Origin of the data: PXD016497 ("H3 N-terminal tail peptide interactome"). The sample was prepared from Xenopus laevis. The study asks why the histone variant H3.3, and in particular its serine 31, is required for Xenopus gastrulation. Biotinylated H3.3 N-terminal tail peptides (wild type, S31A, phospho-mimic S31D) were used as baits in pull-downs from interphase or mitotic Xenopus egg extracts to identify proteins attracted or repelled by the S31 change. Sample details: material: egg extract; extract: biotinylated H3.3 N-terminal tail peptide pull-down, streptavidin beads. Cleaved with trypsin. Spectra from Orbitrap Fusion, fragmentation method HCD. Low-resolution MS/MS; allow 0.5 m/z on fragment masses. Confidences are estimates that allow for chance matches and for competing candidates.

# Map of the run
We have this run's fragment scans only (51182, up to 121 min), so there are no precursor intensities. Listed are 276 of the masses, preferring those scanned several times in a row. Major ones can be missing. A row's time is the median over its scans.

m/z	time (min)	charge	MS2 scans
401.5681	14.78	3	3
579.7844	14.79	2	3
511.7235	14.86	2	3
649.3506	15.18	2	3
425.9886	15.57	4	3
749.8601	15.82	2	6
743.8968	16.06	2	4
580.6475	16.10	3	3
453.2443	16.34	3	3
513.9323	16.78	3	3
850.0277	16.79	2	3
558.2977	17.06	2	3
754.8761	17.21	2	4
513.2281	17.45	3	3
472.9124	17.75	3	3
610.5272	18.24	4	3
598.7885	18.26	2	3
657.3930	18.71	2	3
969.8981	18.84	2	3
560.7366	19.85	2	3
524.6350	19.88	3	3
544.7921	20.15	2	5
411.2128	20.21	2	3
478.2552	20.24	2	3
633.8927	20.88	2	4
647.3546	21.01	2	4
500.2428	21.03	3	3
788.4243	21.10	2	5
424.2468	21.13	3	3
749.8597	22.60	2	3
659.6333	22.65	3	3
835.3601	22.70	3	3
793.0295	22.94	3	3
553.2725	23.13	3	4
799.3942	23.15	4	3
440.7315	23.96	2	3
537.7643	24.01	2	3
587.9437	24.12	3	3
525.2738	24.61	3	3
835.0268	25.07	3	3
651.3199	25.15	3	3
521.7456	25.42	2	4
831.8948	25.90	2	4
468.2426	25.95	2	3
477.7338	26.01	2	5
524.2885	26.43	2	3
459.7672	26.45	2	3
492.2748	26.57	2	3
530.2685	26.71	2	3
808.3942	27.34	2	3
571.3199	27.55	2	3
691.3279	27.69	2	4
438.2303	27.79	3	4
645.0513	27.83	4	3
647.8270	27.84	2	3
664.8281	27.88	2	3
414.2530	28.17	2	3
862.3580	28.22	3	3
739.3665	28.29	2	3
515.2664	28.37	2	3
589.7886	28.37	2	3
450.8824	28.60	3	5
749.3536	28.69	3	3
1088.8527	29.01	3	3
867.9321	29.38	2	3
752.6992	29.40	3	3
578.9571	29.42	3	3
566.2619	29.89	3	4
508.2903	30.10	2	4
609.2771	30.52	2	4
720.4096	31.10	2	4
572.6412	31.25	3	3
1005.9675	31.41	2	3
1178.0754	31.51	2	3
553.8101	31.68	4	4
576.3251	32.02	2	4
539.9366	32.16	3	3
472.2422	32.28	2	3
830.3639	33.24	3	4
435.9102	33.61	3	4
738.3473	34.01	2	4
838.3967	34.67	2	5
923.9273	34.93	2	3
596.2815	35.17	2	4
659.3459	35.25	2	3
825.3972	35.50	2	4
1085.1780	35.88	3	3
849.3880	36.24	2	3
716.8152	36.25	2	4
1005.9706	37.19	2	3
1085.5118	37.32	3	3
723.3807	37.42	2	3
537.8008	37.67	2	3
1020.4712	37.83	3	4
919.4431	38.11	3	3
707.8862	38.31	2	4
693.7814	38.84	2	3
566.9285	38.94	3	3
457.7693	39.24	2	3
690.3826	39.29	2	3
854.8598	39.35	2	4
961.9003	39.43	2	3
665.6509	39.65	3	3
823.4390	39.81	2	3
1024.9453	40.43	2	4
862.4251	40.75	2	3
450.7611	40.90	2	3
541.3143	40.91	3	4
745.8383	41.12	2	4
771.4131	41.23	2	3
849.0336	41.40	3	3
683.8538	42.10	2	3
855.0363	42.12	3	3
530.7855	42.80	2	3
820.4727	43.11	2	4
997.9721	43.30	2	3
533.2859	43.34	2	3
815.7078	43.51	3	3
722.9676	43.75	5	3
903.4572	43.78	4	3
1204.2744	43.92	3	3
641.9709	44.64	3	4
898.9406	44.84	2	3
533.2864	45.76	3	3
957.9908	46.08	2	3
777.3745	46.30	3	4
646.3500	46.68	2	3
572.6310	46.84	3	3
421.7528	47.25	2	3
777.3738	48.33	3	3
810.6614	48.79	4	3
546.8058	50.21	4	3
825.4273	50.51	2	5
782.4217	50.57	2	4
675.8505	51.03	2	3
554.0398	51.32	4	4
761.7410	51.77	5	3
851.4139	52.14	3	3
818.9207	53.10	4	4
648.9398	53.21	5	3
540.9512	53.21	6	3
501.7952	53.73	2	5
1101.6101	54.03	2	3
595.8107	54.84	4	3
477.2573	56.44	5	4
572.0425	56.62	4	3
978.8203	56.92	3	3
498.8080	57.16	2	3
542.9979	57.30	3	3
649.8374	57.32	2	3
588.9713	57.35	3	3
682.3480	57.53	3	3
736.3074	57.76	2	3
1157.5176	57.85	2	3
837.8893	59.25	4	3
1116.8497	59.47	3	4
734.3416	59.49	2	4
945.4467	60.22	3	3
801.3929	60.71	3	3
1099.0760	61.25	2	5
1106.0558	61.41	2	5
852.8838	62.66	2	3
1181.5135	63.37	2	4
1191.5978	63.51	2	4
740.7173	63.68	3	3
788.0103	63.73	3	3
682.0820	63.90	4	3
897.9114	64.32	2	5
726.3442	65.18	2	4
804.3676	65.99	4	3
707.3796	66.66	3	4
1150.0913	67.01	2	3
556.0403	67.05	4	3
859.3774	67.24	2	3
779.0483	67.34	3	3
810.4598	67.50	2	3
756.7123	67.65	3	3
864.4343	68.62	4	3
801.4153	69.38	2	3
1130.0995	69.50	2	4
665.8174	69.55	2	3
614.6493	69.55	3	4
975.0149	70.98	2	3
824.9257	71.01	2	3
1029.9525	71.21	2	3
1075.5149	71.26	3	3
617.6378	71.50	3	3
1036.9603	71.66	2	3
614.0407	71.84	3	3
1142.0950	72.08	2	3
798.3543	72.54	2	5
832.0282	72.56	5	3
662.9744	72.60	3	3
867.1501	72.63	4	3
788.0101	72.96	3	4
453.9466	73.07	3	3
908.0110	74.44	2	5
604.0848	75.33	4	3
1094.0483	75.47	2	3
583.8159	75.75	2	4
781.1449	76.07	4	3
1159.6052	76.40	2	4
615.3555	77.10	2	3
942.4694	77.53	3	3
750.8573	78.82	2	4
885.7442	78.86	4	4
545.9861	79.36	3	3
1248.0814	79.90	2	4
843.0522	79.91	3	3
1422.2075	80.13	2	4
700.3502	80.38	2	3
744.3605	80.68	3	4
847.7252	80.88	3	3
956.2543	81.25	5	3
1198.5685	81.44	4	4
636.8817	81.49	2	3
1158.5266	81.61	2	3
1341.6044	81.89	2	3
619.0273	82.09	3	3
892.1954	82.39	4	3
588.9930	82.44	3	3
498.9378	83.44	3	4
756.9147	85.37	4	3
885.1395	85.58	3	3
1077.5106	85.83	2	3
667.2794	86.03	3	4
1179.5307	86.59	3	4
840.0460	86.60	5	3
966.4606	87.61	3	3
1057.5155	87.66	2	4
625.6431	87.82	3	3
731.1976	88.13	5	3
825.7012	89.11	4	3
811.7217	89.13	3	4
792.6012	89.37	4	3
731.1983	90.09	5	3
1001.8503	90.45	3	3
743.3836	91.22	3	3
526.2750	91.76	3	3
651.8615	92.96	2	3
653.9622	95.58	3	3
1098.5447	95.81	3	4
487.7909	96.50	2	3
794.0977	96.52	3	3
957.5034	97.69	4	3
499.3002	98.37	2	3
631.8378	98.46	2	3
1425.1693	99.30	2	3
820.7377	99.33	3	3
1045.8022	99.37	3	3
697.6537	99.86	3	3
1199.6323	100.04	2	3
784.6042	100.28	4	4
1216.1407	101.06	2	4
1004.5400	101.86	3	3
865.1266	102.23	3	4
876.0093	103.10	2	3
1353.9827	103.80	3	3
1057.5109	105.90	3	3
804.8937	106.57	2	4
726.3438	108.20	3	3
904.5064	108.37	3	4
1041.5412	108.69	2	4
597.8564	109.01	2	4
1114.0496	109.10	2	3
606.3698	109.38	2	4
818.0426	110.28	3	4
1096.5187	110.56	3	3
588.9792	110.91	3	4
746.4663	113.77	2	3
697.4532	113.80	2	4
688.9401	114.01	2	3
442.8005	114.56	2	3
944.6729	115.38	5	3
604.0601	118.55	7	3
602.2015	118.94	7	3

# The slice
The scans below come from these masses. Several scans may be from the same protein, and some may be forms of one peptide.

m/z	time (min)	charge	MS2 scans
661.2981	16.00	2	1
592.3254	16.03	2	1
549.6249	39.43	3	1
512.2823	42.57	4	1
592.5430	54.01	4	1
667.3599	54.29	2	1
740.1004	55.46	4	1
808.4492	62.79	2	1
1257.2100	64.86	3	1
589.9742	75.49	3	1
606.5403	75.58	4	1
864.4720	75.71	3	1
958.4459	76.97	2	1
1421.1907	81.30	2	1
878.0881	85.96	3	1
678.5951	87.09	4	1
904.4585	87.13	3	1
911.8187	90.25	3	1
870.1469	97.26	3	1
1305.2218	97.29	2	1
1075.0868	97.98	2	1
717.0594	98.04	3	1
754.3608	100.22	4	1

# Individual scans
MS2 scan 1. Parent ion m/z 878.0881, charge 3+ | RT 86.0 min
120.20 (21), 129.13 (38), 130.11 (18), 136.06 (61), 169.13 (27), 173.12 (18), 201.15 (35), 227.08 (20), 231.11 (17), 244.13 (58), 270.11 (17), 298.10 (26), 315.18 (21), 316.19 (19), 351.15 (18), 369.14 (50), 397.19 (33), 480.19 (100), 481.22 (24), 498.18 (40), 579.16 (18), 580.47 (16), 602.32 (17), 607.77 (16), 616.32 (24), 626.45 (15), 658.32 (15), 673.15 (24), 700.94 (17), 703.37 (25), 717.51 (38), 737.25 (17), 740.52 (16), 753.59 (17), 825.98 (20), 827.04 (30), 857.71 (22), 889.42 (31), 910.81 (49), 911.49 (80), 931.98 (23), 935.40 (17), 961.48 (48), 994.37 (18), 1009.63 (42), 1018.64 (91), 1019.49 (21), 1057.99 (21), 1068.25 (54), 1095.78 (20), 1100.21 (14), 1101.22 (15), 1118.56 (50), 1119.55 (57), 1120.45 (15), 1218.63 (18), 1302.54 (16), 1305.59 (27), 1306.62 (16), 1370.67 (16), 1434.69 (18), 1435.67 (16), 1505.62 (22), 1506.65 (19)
Identified fragments:
717.51,y5
889.42,y7 +GD
1119.55,y9 +TE
1218.63,y10 +V
1305.59,y11 +S
1434.69,y12 +E
1505.62,y13 +A
753.59,y13(2+)
827.04,y14(2+) +F
910.81,y16(2+) +PA
607.77,y16(3+)
961.48,y17(2+) +T
1068.25,y19(2+) +VN
1118.56,y20(2+) +T
227.08,b2 +[Gln->pyro-Glu]-QD
298.10,b3 +A
397.19,b4 +V
498.18,b5 +T
129.13,y1-H2O
1009.63,y18-H2O(2+)
480.19,b5-H2O
270.11,a3
369.14,a4
1018.64,y18(2+) or y8
120.20,imm(F)
1120.45,y9 isotope
1306.62,y11 isotope
1435.67,y12 isotope
1506.65,y13 isotope
ID: [Gln->pyro-Glu]-QDAVTVNTPAFAESVTEGDVRWEK
Probability correct: 0.99
Source protein: Dihydrolipoyllysine-residue succinyltransferase component of 2-oxoglutarate dehydrogenase complex, mitochondrial (dlst.L, A0A8J0TJJ4)

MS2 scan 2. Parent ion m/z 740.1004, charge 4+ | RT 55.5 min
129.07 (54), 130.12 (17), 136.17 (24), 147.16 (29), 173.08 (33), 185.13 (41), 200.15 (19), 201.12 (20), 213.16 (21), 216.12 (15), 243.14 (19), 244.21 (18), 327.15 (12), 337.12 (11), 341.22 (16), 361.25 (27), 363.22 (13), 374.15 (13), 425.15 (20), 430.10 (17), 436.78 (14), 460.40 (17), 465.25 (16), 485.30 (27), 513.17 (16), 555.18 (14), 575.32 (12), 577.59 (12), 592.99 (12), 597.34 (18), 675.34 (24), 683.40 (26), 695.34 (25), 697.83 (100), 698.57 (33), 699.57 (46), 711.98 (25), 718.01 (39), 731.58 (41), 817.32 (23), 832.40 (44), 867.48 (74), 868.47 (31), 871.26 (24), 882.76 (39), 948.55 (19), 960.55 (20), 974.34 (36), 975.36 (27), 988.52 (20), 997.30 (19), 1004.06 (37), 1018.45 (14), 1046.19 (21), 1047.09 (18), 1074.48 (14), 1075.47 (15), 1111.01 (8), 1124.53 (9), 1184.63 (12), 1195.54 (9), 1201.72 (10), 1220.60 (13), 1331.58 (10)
Identified fragments:
361.25,y3 +GER
460.40,y4 +V
597.34,y5 +H
974.34,y8 +DDF
1220.60,y10 +FV
675.34,y11(2+) +E
1046.19,y18(2+)
697.83,y18(3+)
173.08,b2 +TA
699.57,b7
867.48,b9 +PA
1331.58,y11-H2O
988.52,y17-H2O(2+)
731.58,b15-H2O(2+)
868.47,b9 isotope
975.36,y8 isotope
ID: TATEKPAPAPPSETTEEFVDDFHVGER
Probability correct: 0.90
Source protein: CAP-Gly domain-containing linker protein 1 isoform X1 (clip1.S, A0A8J1M4S7)

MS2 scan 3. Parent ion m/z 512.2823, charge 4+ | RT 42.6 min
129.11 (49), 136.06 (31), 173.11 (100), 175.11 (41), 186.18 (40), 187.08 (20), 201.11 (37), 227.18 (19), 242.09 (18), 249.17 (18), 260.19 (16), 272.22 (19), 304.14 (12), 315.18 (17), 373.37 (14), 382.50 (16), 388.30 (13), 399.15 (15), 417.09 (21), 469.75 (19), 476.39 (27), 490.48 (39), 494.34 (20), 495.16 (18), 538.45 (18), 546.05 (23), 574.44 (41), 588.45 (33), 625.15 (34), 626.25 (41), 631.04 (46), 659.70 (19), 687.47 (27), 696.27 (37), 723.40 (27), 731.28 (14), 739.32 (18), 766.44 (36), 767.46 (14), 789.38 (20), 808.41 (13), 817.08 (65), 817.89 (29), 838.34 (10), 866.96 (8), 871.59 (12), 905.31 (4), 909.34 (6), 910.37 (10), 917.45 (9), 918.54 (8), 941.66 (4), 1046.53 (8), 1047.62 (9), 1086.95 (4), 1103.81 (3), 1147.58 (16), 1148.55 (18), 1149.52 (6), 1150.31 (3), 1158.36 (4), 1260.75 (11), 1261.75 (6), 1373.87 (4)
Identified fragments:
175.11,y1 +R
304.14,y2 +E
417.09,y3 +L
789.38,y6 +DKE
917.45,y7 +K
1046.53,y8 +E
1147.58,y9 +T
574.44,y9(2+)
1260.75,y10 +I
631.04,y10(2+)
1373.87,y11 +L
687.47,y11(2+)
723.40,y12(2+) +A
766.44,y13(2+) +S
817.08,y14(2+) +T
866.96,y15(2+) +V
201.11,b2 +SL
315.18,b3 +N
399.15,y3-H2O
173.11,a2
808.41,y14-NH3(2+) or y14-H2O(2+)
1261.75,y10 isotope
ID: SLNVTSALITEKDKELER
Probability correct: 0.99
Source protein: CAP-Gly domain-containing linker protein 1 isoform X1 (clip1.S, A0A8J1M4S7)

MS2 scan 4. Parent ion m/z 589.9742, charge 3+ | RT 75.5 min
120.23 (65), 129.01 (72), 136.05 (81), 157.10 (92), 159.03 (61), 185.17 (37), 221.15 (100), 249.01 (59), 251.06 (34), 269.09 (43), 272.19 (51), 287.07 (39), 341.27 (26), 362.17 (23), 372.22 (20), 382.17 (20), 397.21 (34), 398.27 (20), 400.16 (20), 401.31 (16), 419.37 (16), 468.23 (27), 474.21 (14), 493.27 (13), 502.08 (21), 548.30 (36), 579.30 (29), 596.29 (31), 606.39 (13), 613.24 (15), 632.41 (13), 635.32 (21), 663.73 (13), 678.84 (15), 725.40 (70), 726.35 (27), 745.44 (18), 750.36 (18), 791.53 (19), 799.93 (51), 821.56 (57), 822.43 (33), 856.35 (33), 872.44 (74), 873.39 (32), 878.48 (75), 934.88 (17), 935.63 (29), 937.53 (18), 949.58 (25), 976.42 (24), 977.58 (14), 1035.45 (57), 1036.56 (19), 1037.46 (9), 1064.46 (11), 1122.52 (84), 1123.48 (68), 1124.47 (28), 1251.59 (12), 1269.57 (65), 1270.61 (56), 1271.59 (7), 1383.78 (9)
Identified fragments:
397.21,y3 +HIK
468.23,y4 +A
596.29,y5 +Q
725.40,y6 +E
872.44,y7 +F
1035.45,y8 +Y
1122.52,y9 +S
1269.57,y10 +F
635.32,y10(2+)
157.10,b2 +VG
579.30,y5-NH3
1251.59,y10-H2O
129.01,a2 or y1-H2O
120.23,imm(F)
136.05,imm(Y)
726.35,y6 isotope
873.39,y7 isotope
1036.56,y8 isotope
1123.48,y9 isotope
1270.61,y10 isotope
ID: VGASALFSYFEQAHIK
Probability correct: 0.99
Source protein: 54 kDa nucleoporin (nup54.S, A0A8J1LKZ2)

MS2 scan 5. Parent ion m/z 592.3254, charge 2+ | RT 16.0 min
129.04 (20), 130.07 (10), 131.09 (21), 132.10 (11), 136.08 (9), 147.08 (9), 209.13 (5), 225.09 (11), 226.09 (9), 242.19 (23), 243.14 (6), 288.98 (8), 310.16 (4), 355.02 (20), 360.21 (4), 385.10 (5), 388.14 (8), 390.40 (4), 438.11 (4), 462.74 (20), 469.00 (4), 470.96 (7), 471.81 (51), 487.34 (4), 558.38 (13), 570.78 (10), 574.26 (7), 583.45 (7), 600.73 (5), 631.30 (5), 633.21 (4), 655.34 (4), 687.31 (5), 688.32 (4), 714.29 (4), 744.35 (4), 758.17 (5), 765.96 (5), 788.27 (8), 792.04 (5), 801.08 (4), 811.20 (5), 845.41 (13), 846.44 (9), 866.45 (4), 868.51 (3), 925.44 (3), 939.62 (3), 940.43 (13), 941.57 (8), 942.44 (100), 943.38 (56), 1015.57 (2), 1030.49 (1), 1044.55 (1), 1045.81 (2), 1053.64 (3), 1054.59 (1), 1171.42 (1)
Identified fragments:
288.98,y3 +GGR
388.14,y4 +V
487.34,y5 +V
558.38,y6 +A
687.31,y7 +E
788.27,y8 +T
845.41,y9 +G
942.44,y10 +P
471.81,y10(2+)
242.19,b2 +LQ
925.44,y10-NH3
462.74,y10-H2O(2+)
225.09,b2-NH3
583.45,p-H2O(2+)
846.44,y9 isotope
943.38,y10 isotope
ID: LQPGTEAVVGGR
Probability correct: 0.99
Source protein: Methylosome subunit pICln (clns1a, P54106)

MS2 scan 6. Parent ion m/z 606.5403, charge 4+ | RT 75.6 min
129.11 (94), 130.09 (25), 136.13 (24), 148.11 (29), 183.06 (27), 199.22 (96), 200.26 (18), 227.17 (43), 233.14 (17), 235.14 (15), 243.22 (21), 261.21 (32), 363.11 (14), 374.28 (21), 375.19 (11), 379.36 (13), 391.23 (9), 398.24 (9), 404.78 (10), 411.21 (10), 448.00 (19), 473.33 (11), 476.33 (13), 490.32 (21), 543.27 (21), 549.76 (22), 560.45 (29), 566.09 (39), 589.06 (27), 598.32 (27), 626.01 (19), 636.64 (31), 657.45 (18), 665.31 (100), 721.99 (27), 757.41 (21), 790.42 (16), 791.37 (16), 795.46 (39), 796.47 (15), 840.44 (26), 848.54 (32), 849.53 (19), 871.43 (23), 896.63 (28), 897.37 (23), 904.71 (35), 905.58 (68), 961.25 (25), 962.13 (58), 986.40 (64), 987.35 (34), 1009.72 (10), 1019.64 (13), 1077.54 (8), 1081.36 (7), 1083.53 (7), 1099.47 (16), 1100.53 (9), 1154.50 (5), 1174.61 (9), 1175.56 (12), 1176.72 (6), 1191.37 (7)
Identified fragments: no assignments
ID: none found

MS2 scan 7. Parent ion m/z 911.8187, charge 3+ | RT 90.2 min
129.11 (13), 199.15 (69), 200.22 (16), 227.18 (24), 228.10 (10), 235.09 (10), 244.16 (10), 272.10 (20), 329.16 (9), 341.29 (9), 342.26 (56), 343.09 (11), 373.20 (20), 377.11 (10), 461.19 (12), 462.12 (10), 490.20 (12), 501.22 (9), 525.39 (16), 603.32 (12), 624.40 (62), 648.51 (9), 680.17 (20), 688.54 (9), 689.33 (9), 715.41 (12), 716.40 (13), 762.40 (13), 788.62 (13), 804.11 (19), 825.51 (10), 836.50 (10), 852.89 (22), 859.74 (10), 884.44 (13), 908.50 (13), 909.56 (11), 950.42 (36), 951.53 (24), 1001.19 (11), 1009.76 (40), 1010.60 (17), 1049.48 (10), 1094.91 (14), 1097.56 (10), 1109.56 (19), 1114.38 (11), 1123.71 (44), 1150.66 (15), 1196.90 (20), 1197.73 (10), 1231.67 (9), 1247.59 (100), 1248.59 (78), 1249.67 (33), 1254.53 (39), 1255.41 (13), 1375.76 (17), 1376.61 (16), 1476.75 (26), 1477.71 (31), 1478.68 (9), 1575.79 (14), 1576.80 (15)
Identified fragments:
272.10,y2 +PR
373.20,y3 +T
501.22,y4 +K
648.51,y5 +F
762.40,y6 +N
950.42,y8 +GM
1049.48,y9 +V
525.39,y9(2+)
1150.66,y10 +T
1247.59,y11 +P
624.40,y11(2+)
1375.76,y12 +Q
688.54,y12(2+)
1476.75,y13 +T
1575.79,y14 +V
788.62,y14(2+)
852.89,y15(2+) +Q
1009.76,y18(2+) +SNL
1094.91,y20(2+) +GL
1196.90,y22(2+) +FG
1254.53,y23(2+) +D
836.50,y23(3+)
227.18,b2 +LL
342.26,b3 +D
603.32,b6 +FGG
716.40,b7 +L
1231.67,b23(2+)
199.15,a2
951.53,y8 isotope
1248.59,y11 isotope
1376.61,y12 isotope
1576.80,y14 isotope
ID: LLDFGGLSNLQVTQPTVGMNFKTPR
Probability correct: 0.99
Source protein: Small ribosomal subunit protein eS17 (XELAEV_18020741mg, A0A974HR99)

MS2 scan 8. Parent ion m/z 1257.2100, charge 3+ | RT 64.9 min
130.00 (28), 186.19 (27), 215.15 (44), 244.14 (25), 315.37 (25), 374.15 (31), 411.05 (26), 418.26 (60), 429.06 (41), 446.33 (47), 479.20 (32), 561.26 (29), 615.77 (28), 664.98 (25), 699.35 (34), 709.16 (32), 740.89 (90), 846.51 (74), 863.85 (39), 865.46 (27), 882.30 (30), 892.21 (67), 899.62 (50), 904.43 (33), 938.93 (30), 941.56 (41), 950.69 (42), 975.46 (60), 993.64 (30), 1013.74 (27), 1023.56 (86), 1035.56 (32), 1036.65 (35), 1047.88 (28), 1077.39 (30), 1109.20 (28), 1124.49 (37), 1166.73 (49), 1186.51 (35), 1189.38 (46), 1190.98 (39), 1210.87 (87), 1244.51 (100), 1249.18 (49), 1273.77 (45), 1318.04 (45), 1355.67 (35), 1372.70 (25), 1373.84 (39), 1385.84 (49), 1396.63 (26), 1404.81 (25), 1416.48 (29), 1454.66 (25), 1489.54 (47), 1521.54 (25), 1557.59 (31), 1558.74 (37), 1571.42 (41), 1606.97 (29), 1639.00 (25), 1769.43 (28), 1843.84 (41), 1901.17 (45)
Identified fragments:
446.33,y4
561.26,y5 +D
846.51,y8 +GEV
975.46,y9 +E
1244.51,y12 +GPD
1372.70,y13 +Q
1557.59,y15 +GQ
1606.97,y29(2+)
215.15,b2 +VD
429.06,b4 +VD
1013.74,b17(2+)
1769.43,y32-H2O(2+)
411.05,b4-H2O
1558.74,y15 isotope
ID: VDVDEYDENKFVDEEEAGEGQQGPDEGEVDSAIR
Probability correct: 0.90
Source protein: Actin-related protein 2/3 complex subunit 5-A (arpc5-a, Q68FI4) (or a close relative)

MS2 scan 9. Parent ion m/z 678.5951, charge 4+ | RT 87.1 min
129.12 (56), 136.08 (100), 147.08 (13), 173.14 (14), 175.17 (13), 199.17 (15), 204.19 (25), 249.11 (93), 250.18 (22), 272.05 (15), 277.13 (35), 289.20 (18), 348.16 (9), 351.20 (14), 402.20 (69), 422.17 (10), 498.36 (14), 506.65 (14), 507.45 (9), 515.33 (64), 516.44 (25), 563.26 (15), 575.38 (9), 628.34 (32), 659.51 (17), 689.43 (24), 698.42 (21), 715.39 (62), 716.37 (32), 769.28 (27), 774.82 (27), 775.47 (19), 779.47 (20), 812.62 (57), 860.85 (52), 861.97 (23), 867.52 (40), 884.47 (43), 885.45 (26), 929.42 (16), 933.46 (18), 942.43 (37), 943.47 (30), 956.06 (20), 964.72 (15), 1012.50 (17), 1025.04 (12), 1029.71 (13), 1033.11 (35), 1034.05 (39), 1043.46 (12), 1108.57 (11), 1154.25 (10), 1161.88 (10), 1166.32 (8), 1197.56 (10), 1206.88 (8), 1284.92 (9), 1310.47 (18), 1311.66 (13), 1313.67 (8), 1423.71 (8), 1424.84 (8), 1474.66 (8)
Identified fragments:
147.08,y1 +K
204.19,y2 +G
351.20,y3 +F
422.17,y4 +A
698.42,y6 +FE
884.47,y8 +SV
1012.50,y9 +K
563.26,y10(2+) +I
964.72,y17(2+)
1033.11,y18(2+) +H
1161.88,y21(2+) +ASV
774.82,y21(3+)
812.62,y22(3+) +I
277.13,b2 +IY
129.12,y1-H2O
779.47,y7-H2O
1108.57,y10-NH3
249.11,a2
136.08,imm(Y)
885.45,y8 isotope
ID: IYIASVHQDLSDEDIKSVFEAFGK
Probability correct: 0.99
Source protein: Poly(U)-binding-splicing factor PUF60 isoform X1 (puf60.L, A0A8J0VKP7)

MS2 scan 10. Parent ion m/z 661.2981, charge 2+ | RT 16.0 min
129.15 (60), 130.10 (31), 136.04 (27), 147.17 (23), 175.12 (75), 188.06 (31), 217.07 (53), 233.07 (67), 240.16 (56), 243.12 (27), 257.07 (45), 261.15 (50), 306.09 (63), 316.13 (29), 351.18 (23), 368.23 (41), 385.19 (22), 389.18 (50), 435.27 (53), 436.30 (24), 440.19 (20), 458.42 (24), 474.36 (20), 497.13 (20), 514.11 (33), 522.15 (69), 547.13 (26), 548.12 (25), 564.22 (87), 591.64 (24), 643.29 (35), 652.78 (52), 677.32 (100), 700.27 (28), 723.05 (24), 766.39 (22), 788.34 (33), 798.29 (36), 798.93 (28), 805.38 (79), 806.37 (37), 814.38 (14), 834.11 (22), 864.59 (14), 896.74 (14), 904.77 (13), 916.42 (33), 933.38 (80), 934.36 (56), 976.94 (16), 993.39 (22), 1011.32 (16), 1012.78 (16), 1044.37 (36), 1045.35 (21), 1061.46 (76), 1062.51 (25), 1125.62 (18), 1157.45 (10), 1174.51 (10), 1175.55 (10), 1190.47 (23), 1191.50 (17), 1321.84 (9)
Identified fragments:
175.12,y1 +R
306.09,y2 +M
435.27,y3 +E
564.22,y4 +E
677.32,y5 +L
805.38,y6 +Q
933.38,y7 +Q
1061.46,y8 +Q
1190.47,y9 +E
261.15,b2 +ME
389.18,b3 +Q
547.13,y4-NH3
458.42,y7-H2O(2+)
243.12,b2-H2O
233.07,a2
806.37,y6 isotope
934.36,y7 isotope
1062.51,y8 isotope
1191.50,y9 isotope
ID: MEQQQLEEMR
Probability correct: 0.99
Source protein: Proliferation-associated SNF2-like protein (XELAEV_18034801mg, A0A974HBG5)

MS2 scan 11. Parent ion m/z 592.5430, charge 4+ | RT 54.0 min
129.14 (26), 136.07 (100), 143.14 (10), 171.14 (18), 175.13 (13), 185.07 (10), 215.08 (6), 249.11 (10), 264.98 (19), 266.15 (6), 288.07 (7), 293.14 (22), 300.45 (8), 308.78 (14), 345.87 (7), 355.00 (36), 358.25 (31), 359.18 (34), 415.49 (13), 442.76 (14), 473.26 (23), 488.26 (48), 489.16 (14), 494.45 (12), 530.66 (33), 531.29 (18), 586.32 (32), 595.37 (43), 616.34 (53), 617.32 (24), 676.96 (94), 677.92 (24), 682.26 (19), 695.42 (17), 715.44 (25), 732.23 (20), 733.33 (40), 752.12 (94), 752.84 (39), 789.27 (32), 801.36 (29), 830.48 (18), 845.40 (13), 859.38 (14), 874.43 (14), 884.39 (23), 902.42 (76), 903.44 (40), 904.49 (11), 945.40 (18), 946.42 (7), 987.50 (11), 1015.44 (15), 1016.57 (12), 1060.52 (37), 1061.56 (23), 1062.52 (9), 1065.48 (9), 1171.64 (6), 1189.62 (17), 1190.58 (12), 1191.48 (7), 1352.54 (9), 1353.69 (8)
Identified fragments:
175.13,y1 +R
288.07,y2 +I
359.18,y3 +A
488.26,y4 +E
616.34,y5 +K
308.78,y5(2+)
715.44,y6 +V
358.25,y6(2+)
830.48,y7 +D
945.40,y8 +D
473.26,y8(2+)
1060.52,y9 +D
530.66,y9(2+)
1189.62,y10 +E
595.37,y10(2+)
1352.54,y11 +Y
676.96,y11(2+)
695.42,y17(3+)
752.12,y19(3+) +GL
171.14,b2 +LG
801.36,b7
902.42,b8 +T
1015.44,b9 +I
1171.64,y10-H2O
884.39,b8-H2O
143.14,a2
874.43,a8
987.50,a9
733.33,y12(2+) or y18(3+)
136.07,imm(Y)
489.16,y4 isotope
617.32,y5 isotope
903.44,b8 isotope
946.42,y8 isotope
1016.57,b9 isotope
1061.56,y9 isotope
1190.58,y10 isotope
1353.69,y11 isotope
ID: LGLMRDDTIYEDDDVKEAIR
Probability correct: 0.99
Source protein: Cytochrome b-c1 complex subunit 7 (uqcrb.S, Q66L10)

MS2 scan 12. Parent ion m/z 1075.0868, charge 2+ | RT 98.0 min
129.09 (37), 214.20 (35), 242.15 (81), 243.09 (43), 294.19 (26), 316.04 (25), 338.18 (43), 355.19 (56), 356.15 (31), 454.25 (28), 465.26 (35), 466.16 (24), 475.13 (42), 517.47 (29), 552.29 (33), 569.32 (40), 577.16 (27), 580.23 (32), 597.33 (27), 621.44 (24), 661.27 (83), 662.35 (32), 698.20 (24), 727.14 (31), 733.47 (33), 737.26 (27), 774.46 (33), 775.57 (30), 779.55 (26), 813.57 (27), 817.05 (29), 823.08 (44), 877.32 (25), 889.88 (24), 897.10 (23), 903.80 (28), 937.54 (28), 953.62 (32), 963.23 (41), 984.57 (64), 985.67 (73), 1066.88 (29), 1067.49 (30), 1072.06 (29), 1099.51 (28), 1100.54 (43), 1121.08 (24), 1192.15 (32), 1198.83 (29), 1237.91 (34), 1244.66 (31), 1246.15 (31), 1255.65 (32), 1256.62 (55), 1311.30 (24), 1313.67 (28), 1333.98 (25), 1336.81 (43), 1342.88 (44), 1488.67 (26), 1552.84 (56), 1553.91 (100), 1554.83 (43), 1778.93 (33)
Identified fragments:
475.13,y4
661.27,y5 +W
774.46,y6 +I
984.57,y8 +PI
1099.51,y9 +D
1198.83,y10 +V
1255.65,y11 +G
1342.88,y12 +S
1552.84,y14 +PL
242.15,b2 +QL
355.19,b3 +I
597.33,b5 +QN
129.09,y1-H2O
338.18,b3-NH3
465.26,b4-H2O
580.23,b5-NH3
1244.66,b12-H2O
214.20,a2
569.32,a5
779.55,a7
1066.88,p-NH3(2+)
662.35,y5 isotope
ID: QLIQNPLSGVDPIIWEQAK
Probability correct: 0.99
Source protein: 54 kDa nucleoporin (nup54.S, A0A8J1LKZ2)

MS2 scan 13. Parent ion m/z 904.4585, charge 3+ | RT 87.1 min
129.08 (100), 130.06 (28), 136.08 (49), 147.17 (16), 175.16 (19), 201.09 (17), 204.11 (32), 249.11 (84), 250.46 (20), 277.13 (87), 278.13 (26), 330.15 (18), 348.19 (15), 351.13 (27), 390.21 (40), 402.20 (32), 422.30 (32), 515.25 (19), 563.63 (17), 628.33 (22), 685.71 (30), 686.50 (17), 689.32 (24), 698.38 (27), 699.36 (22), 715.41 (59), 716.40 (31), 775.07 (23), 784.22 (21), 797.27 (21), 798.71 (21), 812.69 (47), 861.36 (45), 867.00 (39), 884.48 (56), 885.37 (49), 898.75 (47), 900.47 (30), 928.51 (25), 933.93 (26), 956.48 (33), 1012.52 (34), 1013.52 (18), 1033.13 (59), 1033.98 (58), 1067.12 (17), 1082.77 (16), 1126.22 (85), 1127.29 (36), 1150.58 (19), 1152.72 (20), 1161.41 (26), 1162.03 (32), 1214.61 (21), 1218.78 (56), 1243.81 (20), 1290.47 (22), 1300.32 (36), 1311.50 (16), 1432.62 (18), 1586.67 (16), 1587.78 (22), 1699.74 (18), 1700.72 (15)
The same neutral mass as scan 9, in a different charge state and at about the same time. Shared peaks include scan 9's y6, y8, y9, y10(2+), y18(2+), y21(2+), y21(3+) and y22(3+).
Identified fragments:
147.17,y1 +K
204.11,y2 +G
351.13,y3 +F
422.30,y4 +A
698.38,y6 +FE
797.27,y7 +V
884.48,y8 +S
1012.52,y9 +K
563.63,y10(2+) +I
685.71,y12(2+) +ED
900.47,y16(2+)
1033.13,y18(2+) +HQ
689.32,y18(3+)
1082.77,y19(2+) +V
1126.22,y20(2+) +S
1162.03,y21(2+) +A
775.07,y21(3+)
812.69,y22(3+) +I
867.00,y23(3+) +Y
277.13,b2 +IY
390.21,b3 +I
1586.67,b14
1699.74,b15 +I
129.08,y1-H2O
1152.72,y21-H2O(2+)
249.11,a2
898.75,p-H2O(3+)
136.08,imm(Y)
1013.52,y9 isotope
1700.72,b15 isotope
ID: IYIASVHQDLSDEDIKSVFEAFGK
Probability correct: 0.99
Source protein: Poly(U)-binding-splicing factor PUF60 isoform X1 (puf60.L, A0A8J0VKP7)

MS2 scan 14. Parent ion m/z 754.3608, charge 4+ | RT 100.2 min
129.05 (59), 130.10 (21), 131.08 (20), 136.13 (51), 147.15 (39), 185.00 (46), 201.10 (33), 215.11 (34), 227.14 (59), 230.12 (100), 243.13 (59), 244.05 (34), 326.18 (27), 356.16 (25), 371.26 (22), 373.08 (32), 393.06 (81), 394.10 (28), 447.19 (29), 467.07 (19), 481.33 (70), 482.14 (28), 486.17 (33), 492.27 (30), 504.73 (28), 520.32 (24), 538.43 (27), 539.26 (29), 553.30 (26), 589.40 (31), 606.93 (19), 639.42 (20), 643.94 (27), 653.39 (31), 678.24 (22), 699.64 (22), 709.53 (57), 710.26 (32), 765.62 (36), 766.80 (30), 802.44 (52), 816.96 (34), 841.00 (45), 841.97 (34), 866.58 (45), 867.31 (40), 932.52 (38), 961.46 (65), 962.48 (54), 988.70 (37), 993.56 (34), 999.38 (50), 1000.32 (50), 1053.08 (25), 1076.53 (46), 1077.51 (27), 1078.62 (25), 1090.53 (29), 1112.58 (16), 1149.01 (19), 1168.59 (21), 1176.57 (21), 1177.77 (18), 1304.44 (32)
Identified fragments: no assignments
ID: no reliable match

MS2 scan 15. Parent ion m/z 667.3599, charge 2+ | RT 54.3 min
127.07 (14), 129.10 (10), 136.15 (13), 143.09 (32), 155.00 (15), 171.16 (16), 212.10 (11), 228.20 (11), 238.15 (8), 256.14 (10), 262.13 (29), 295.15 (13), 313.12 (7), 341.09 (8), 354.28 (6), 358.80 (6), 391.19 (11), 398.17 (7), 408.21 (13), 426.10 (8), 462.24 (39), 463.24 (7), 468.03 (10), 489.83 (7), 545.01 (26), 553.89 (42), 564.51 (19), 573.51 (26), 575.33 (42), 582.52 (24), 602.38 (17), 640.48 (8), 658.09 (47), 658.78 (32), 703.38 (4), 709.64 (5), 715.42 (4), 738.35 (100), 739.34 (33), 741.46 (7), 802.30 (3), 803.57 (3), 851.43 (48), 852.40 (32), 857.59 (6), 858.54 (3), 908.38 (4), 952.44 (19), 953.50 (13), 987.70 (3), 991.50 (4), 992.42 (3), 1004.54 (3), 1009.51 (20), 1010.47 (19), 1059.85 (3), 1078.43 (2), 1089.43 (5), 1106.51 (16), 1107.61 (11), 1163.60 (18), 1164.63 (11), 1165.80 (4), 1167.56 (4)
Identified fragments:
262.13,y2 +SR
391.19,y3 +E
462.24,y4 +A
575.33,y5 +I
738.35,y6 +Y
851.43,y7 +L
952.44,y8 +T
1009.51,y9 +G
1106.51,y10 +P
553.89,y10(2+)
1163.60,y11 +G
582.52,y11(2+)
171.16,b2 +GL
228.20,b3 +G
991.50,y9-H2O
545.01,y10-H2O(2+)
573.51,y11-H2O(2+)
741.46,b8-H2O
143.09,a2
354.28,a5
658.09,p-H2O(2+)
136.15,imm(Y)
463.24,y4 isotope
739.34,y6 isotope
852.40,y7 isotope
953.50,y8 isotope
1107.61,y10 isotope
1164.63,y11 isotope
ID: GLGPGTLYIAESR
Probability correct: 0.99
Source protein: Methylosome subunit pICln (clns1a, P54106)

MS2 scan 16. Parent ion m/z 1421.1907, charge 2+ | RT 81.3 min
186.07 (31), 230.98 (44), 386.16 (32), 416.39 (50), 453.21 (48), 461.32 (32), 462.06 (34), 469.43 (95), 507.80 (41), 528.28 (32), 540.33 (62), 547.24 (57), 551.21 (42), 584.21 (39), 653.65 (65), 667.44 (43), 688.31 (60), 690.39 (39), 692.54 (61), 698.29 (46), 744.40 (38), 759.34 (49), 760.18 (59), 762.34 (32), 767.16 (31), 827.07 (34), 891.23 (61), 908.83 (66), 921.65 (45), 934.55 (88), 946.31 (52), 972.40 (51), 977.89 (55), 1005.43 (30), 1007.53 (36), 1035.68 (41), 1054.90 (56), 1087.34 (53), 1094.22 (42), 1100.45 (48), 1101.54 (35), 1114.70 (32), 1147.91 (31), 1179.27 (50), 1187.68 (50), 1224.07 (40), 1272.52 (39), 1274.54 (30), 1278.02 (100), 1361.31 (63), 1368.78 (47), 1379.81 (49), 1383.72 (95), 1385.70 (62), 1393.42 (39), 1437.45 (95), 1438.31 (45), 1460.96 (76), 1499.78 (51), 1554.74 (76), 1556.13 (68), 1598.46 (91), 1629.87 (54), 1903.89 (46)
Identified fragments:
688.31,y6
759.34,y7 +A
1100.45,y10 +PED
1187.68,y11 +S
1383.72,y13 +PV
908.83,y17(2+)
416.39,b5
469.43,b6-H2O
921.65,b10-H2O
1556.13,y15 or b16
1101.54,y10 isotope
ID: SLGTGAPIIESPYGDPVSPEDAPESISR
Probability correct: 0.90
Source protein: Cleavage stimulation factor, 3' pre-RNA, subunit 2 (cstf2.L, Q7ZYT8)

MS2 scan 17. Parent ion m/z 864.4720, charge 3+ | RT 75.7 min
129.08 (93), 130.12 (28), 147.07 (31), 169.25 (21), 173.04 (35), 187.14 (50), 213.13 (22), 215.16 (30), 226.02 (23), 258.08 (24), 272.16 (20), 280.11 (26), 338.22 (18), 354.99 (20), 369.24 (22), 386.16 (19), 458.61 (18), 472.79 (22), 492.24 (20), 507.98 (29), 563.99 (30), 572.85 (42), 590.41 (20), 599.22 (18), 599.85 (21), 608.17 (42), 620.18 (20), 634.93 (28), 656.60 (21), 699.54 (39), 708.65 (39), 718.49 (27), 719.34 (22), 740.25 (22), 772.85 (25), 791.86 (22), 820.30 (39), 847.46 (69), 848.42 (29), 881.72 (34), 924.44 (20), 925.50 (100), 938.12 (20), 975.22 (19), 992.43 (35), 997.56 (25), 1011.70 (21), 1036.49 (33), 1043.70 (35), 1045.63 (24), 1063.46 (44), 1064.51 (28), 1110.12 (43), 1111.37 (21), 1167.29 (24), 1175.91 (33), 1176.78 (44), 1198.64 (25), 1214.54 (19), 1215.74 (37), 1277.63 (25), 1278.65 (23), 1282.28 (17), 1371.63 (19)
Identified fragments:
620.18,y5
820.30,y7 +SL
992.43,y9 +TA
1063.46,y10 +A
1176.78,y11 +L
1277.63,y12 +T
1175.91,y23(2+)
847.46,b8
472.79,b9(2+) +P
1043.70,b10 +V
572.85,b11(2+) +T
1215.74,b12 +A
608.17,b12(2+)
708.65,b14(2+) +VT
338.22,b3-NH3
699.54,b14-H2O(2+)
492.24,y4 or b4
848.42,b8 isotope
1064.51,y10 isotope
1278.65,y12 isotope
ID: IQLHGIGQPVTAVTLATASLQTEKD
Probability correct: 0.99
Source protein: GA-binding protein alpha chain (gabpa.S, A0A974HUV1)

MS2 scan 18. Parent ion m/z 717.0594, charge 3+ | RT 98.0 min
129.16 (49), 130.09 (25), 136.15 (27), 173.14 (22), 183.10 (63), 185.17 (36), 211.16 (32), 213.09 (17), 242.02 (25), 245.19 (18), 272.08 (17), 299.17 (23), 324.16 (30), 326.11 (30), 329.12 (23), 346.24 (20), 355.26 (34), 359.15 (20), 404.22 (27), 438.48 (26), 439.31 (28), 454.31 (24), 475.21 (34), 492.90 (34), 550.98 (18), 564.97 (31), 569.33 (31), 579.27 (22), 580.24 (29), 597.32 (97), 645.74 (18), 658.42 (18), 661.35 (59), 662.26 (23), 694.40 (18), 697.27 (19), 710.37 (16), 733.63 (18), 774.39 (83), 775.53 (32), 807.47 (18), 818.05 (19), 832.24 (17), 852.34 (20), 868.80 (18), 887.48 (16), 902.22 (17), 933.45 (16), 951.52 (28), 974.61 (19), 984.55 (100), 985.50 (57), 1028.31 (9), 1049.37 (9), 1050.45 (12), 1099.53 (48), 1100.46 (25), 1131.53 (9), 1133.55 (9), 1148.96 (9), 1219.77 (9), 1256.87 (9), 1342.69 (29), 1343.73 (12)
Same neutral mass as scan 12, in a different charge state and at about the same time. Shared peaks include scan 12's b3, b5, y4, y5, y6, y8, y9 and y12.
Identified fragments:
346.24,y3 +QAK
475.21,y4 +E
661.35,y5 +W
774.39,y6 +I
887.48,y7 +I
984.55,y8 +P
492.90,y8(2+)
1099.53,y9 +D
1342.69,y12 +SGV
355.26,b3 +QLI
597.32,b5 +QN
694.40,b6 +P
807.47,b7 +L
951.52,b9 +SG
1050.45,b10 +V
129.16,y1-H2O
579.27,b5-H2O
580.24,b5-NH3
569.33,a5
662.26,y5 isotope
775.53,y6 isotope
985.50,y8 isotope
1100.46,y9 isotope
1343.73,y12 isotope
ID: QLIQNPLSGVDPIIWEQAK
Probability correct: 0.99
Source protein: 54 kDa nucleoporin (nup54.S, A0A8J1LKZ2)

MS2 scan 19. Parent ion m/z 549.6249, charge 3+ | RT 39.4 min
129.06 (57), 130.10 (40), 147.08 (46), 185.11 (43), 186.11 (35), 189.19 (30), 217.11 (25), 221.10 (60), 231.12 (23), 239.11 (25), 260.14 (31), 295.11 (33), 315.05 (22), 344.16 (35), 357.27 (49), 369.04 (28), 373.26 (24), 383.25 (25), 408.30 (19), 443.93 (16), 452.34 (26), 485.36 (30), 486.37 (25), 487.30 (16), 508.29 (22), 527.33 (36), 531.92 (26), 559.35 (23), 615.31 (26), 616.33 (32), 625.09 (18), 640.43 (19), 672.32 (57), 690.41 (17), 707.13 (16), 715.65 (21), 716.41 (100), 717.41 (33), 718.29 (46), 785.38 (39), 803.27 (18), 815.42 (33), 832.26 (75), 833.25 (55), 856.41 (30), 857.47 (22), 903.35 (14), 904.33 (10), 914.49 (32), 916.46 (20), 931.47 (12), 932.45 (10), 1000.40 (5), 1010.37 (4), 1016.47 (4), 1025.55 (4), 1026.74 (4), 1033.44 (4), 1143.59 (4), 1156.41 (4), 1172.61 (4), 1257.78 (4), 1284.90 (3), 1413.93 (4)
Identified fragments:
147.08,y1 +K
260.14,y2 +L
373.26,y3 +I
486.37,y4 +I
615.31,y5 +E
716.41,y6 +T
815.42,y7 +V
715.65,y12(2+)
217.11,b2 +SE
295.11,b5(2+) +ERS
718.29,b6 +E
832.26,b7 +N
931.47,b8 +V
129.06,y1-H2O
1143.59,b10-H2O
189.19,a2
408.30,y7(2+) or b7-NH3(2+)
717.41,y6 isotope
ID: SEERSENVTEIILK
Probability correct: 0.99
Source protein: Opioid growth factor receptor-like protein 1 (LOC108702031, A0A1L8ET41)

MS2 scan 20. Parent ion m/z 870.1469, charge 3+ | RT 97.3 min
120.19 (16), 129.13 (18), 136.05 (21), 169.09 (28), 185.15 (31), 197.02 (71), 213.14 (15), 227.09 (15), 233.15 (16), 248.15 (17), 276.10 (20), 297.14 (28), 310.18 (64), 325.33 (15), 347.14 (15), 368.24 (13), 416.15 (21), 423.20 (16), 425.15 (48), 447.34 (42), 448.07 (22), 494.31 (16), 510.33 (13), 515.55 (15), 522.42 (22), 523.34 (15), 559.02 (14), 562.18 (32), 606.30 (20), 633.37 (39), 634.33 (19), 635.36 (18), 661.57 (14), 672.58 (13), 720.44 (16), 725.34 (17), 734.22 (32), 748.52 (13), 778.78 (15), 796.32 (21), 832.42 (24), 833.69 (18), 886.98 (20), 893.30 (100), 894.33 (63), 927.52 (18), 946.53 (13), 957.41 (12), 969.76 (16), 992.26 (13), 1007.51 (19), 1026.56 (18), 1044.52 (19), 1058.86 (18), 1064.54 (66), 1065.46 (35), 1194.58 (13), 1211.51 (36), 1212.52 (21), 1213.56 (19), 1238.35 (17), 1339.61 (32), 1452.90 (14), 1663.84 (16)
Identified fragments:
276.10,y2 +TR
347.14,y3 +A
562.18,y5 +SQ
633.37,y6 +A
796.32,y7 +Y
893.30,y8 +P
447.34,y8(2+)
1007.51,y9 +N
1064.54,y10 +G
1211.51,y11 +F
606.30,y11(2+)
1339.61,y12 +Q
1452.90,y13 +L
832.42,y15(2+) +PL
1044.52,y19(2+)
213.14,b2 +LV
310.18,b3 +P
522.42,b5 +VI
946.53,b9
1194.58,y11-NH3
886.98,y16-H2O(2+)
1026.56,b10-NH3
185.15,a2
494.31,a5
120.19,imm(F)
136.05,imm(Y)
634.33,y6 isotope
894.33,y8 isotope
1065.46,y10 isotope
1212.52,y11 isotope
ID: LVPVIPAQQPLLQFGNPYASQATR
Probability correct: 0.99
Source protein: Tax1 binding protein 1 S homeolog isoform X1 (tax1bp1.S, A0A8J1L236)

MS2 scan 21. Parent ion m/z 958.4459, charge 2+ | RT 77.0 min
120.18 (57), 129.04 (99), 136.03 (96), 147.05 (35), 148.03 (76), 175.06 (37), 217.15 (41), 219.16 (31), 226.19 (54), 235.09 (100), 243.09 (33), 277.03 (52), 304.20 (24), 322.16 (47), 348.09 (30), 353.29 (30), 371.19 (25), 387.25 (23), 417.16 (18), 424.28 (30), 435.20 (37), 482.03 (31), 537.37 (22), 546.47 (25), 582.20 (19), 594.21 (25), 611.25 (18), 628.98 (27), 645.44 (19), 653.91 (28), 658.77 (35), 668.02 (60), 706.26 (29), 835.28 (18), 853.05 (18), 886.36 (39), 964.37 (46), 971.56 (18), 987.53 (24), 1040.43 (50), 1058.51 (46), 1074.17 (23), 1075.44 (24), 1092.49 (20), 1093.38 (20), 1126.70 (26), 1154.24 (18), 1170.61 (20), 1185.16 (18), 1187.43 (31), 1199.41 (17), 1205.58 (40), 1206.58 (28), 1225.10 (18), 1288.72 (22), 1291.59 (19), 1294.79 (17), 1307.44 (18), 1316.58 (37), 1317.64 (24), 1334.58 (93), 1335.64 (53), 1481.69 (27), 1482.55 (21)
Identified fragments:
148.03,y1 +E
235.09,y2 +S
322.16,y3 +S
435.20,y4 +L
582.20,y5 +F
243.09,b2 +EL
371.19,b3 +Q
886.36,b7
987.53,b8 +T
1058.51,b9 +A
1205.58,b10 +F
1334.58,b11 +E
668.02,b11(2+)
1481.69,b12 +F
304.20,y3-H2O
417.16,y4-H2O
353.29,b3-H2O
611.25,b5-H2O
1040.43,b9-H2O
1316.58,b11-H2O
120.18,imm(F)
1206.58,b10 isotope
1317.64,b11-H2O isotope
1335.64,b11 isotope
1482.55,b12 isotope
ID: ELQEEKETAFEFLSSE
Probability correct: 0.99
Source protein: Malate dehydrogenase (mdh1.L, A0A8J0QHL7)

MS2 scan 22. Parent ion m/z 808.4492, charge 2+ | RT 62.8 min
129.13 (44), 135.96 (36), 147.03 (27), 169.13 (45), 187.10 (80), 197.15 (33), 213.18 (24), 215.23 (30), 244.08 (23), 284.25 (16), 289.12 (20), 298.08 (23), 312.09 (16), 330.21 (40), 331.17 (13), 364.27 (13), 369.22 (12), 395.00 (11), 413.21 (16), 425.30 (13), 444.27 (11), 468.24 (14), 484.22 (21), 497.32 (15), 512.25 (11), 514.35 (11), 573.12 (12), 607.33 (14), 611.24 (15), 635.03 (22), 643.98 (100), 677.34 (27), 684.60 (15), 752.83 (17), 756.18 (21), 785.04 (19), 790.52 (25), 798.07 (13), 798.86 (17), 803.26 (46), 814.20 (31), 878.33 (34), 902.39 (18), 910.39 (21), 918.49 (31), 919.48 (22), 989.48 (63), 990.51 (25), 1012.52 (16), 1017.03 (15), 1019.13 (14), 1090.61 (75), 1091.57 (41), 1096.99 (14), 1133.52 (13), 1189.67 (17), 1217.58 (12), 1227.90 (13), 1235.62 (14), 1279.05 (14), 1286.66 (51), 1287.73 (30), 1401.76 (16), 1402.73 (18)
Identified fragments:
147.03,y1 +K
289.12,y3 +AA
677.34,y7
790.52,y8 +L
918.49,y9 +Q
989.48,y10 +A
1090.61,y11 +T
1189.67,y12 +V
1286.66,y13 +P
643.98,y13(2+)
1401.76,y14 +D
215.23,b2 +TL
330.21,b3 +D
129.13,y1-H2O
635.03,y13-H2O(2+)
197.15,b2-H2O
312.09,b3-H2O
187.10,a2
1012.52,a10
919.48,y9 isotope
990.51,y10 isotope
1091.57,y11 isotope
1287.73,y13 isotope
1402.73,y14 isotope
ID: TLDPVTAQLTSTVAAK
Probability correct: 0.99
Source protein: Enhancer of mRNA-decapping protein 4 (edc4.S, A0A8J0V5Y7)

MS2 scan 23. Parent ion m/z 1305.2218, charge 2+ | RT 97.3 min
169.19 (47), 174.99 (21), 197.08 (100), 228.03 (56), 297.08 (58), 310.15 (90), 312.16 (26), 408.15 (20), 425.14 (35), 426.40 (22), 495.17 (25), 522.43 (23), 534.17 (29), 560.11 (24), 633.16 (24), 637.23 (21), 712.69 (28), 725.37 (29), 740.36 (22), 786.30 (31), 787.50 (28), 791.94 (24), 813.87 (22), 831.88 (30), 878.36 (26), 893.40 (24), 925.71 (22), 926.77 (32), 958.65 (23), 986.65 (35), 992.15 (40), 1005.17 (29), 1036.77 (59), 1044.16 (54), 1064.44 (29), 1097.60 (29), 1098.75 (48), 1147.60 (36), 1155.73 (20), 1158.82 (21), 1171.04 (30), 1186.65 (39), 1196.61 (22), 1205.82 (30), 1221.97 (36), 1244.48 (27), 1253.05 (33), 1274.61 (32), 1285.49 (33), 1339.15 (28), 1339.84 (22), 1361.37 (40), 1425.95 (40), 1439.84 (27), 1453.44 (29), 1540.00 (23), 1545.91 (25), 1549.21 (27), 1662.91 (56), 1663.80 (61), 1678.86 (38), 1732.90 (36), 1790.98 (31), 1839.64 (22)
Identified fragments:
174.99,y1 +R
633.16,y6
893.40,y8 +PY
1064.44,y10 +GN
1339.84,y12 +QF
1662.91,y15 +PLL
831.88,y15(2+)
1790.98,y16 +Q
1044.16,y19(2+) +PAQ
310.15,b3 +LVP
522.43,b5 +VI
1663.80,y15 isotope
ID: LVPVIPAQQPLLQFGNPYASQATR with an M+1 precursor
Probability correct: 0.80
Source protein: Tax1 binding protein 1 S homeolog isoform X1 (tax1bp1.S, A0A8J1L236), if the peptide is right

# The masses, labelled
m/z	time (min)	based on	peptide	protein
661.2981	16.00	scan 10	MEQQQLEEMR	Proliferation-associated SNF2-like protein (A0A974HBG5)
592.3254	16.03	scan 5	LQPGTEAVVGGR	clns1a
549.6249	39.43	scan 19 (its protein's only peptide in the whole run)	SEERSENVTEIILK	Opioid growth factor receptor-like protein 1 (A0A1L8ET41) (rests on one peptide)
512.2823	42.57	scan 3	SLNVTSALITEKDKELER	clip1.S
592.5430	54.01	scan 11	LGLMRDDTIYEDDDVKEAIR	uqcrb.S
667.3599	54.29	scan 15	GLGPGTLYIAESR	clns1a
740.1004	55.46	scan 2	TATEKPAPAPPSETTEEFVDDFHVGER	clip1.S
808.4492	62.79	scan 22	TLDPVTAQLTSTVAAK	edc4.S
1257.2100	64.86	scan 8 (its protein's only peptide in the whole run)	VDVDEYDENKFVDEEEAGEGQQGPDEGEVDSAIR	arpc5-a (or a close relative) (rests on one peptide)
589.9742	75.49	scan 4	VGASALFSYFEQAHIK	nup54.S
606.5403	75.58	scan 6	unlabelled	-
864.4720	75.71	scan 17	IQLHGIGQPVTAVTLATASLQTEKD	gabpa.S
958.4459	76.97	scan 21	ELQEEKETAFEFLSSE	mdh1.L
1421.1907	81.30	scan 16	SLGTGAPIIESPYGDPVSPEDAPESISR	cstf2.L
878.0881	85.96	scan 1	[Gln->pyro-Glu]-QDAVTVNTPAFAESVTEGDVRWEK	dlst.L
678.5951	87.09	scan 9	IYIASVHQDLSDEDIKSVFEAFGK	puf60.L
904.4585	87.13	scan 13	IYIASVHQDLSDEDIKSVFEAFGK	puf60.L
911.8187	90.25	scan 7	LLDFGGLSNLQVTQPTVGMNFKTPR	Small ribosomal subunit protein eS17 (A0A974HR99)
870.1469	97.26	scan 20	LVPVIPAQQPLLQFGNPYASQATR	tax1bp1.S
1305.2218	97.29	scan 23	LVPVIPAQQPLLQFGNPYASQATR with an M+1 precursor (uncertain)	tax1bp1.S, if the peptide is right
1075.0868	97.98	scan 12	QLIQNPLSGVDPIIWEQAK	nup54.S
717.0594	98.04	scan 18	QLIQNPLSGVDPIIWEQAK	nup54.S
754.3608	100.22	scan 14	unlabelled	-

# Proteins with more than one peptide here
- Scans 2 and 3: 2 peptides of CAP-Gly domain-containing linker protein 1 isoform X1 (clip1.S, A0A8J1M4S7). These scans cover residues 35-61 and 2152-2169 of its 2363 residues.
- Scans 4, 12 and 18: 2 peptides of 54 kDa nucleoporin (nup54.S, A0A8J1LKZ2). These scans cover residues 338-353 and 377-395 of its 589 residues.
- Scans 5 and 15: 2 peptides of Methylosome subunit pICln (clns1a, P54106). These scans cover residues 17-41 of its 241 residues.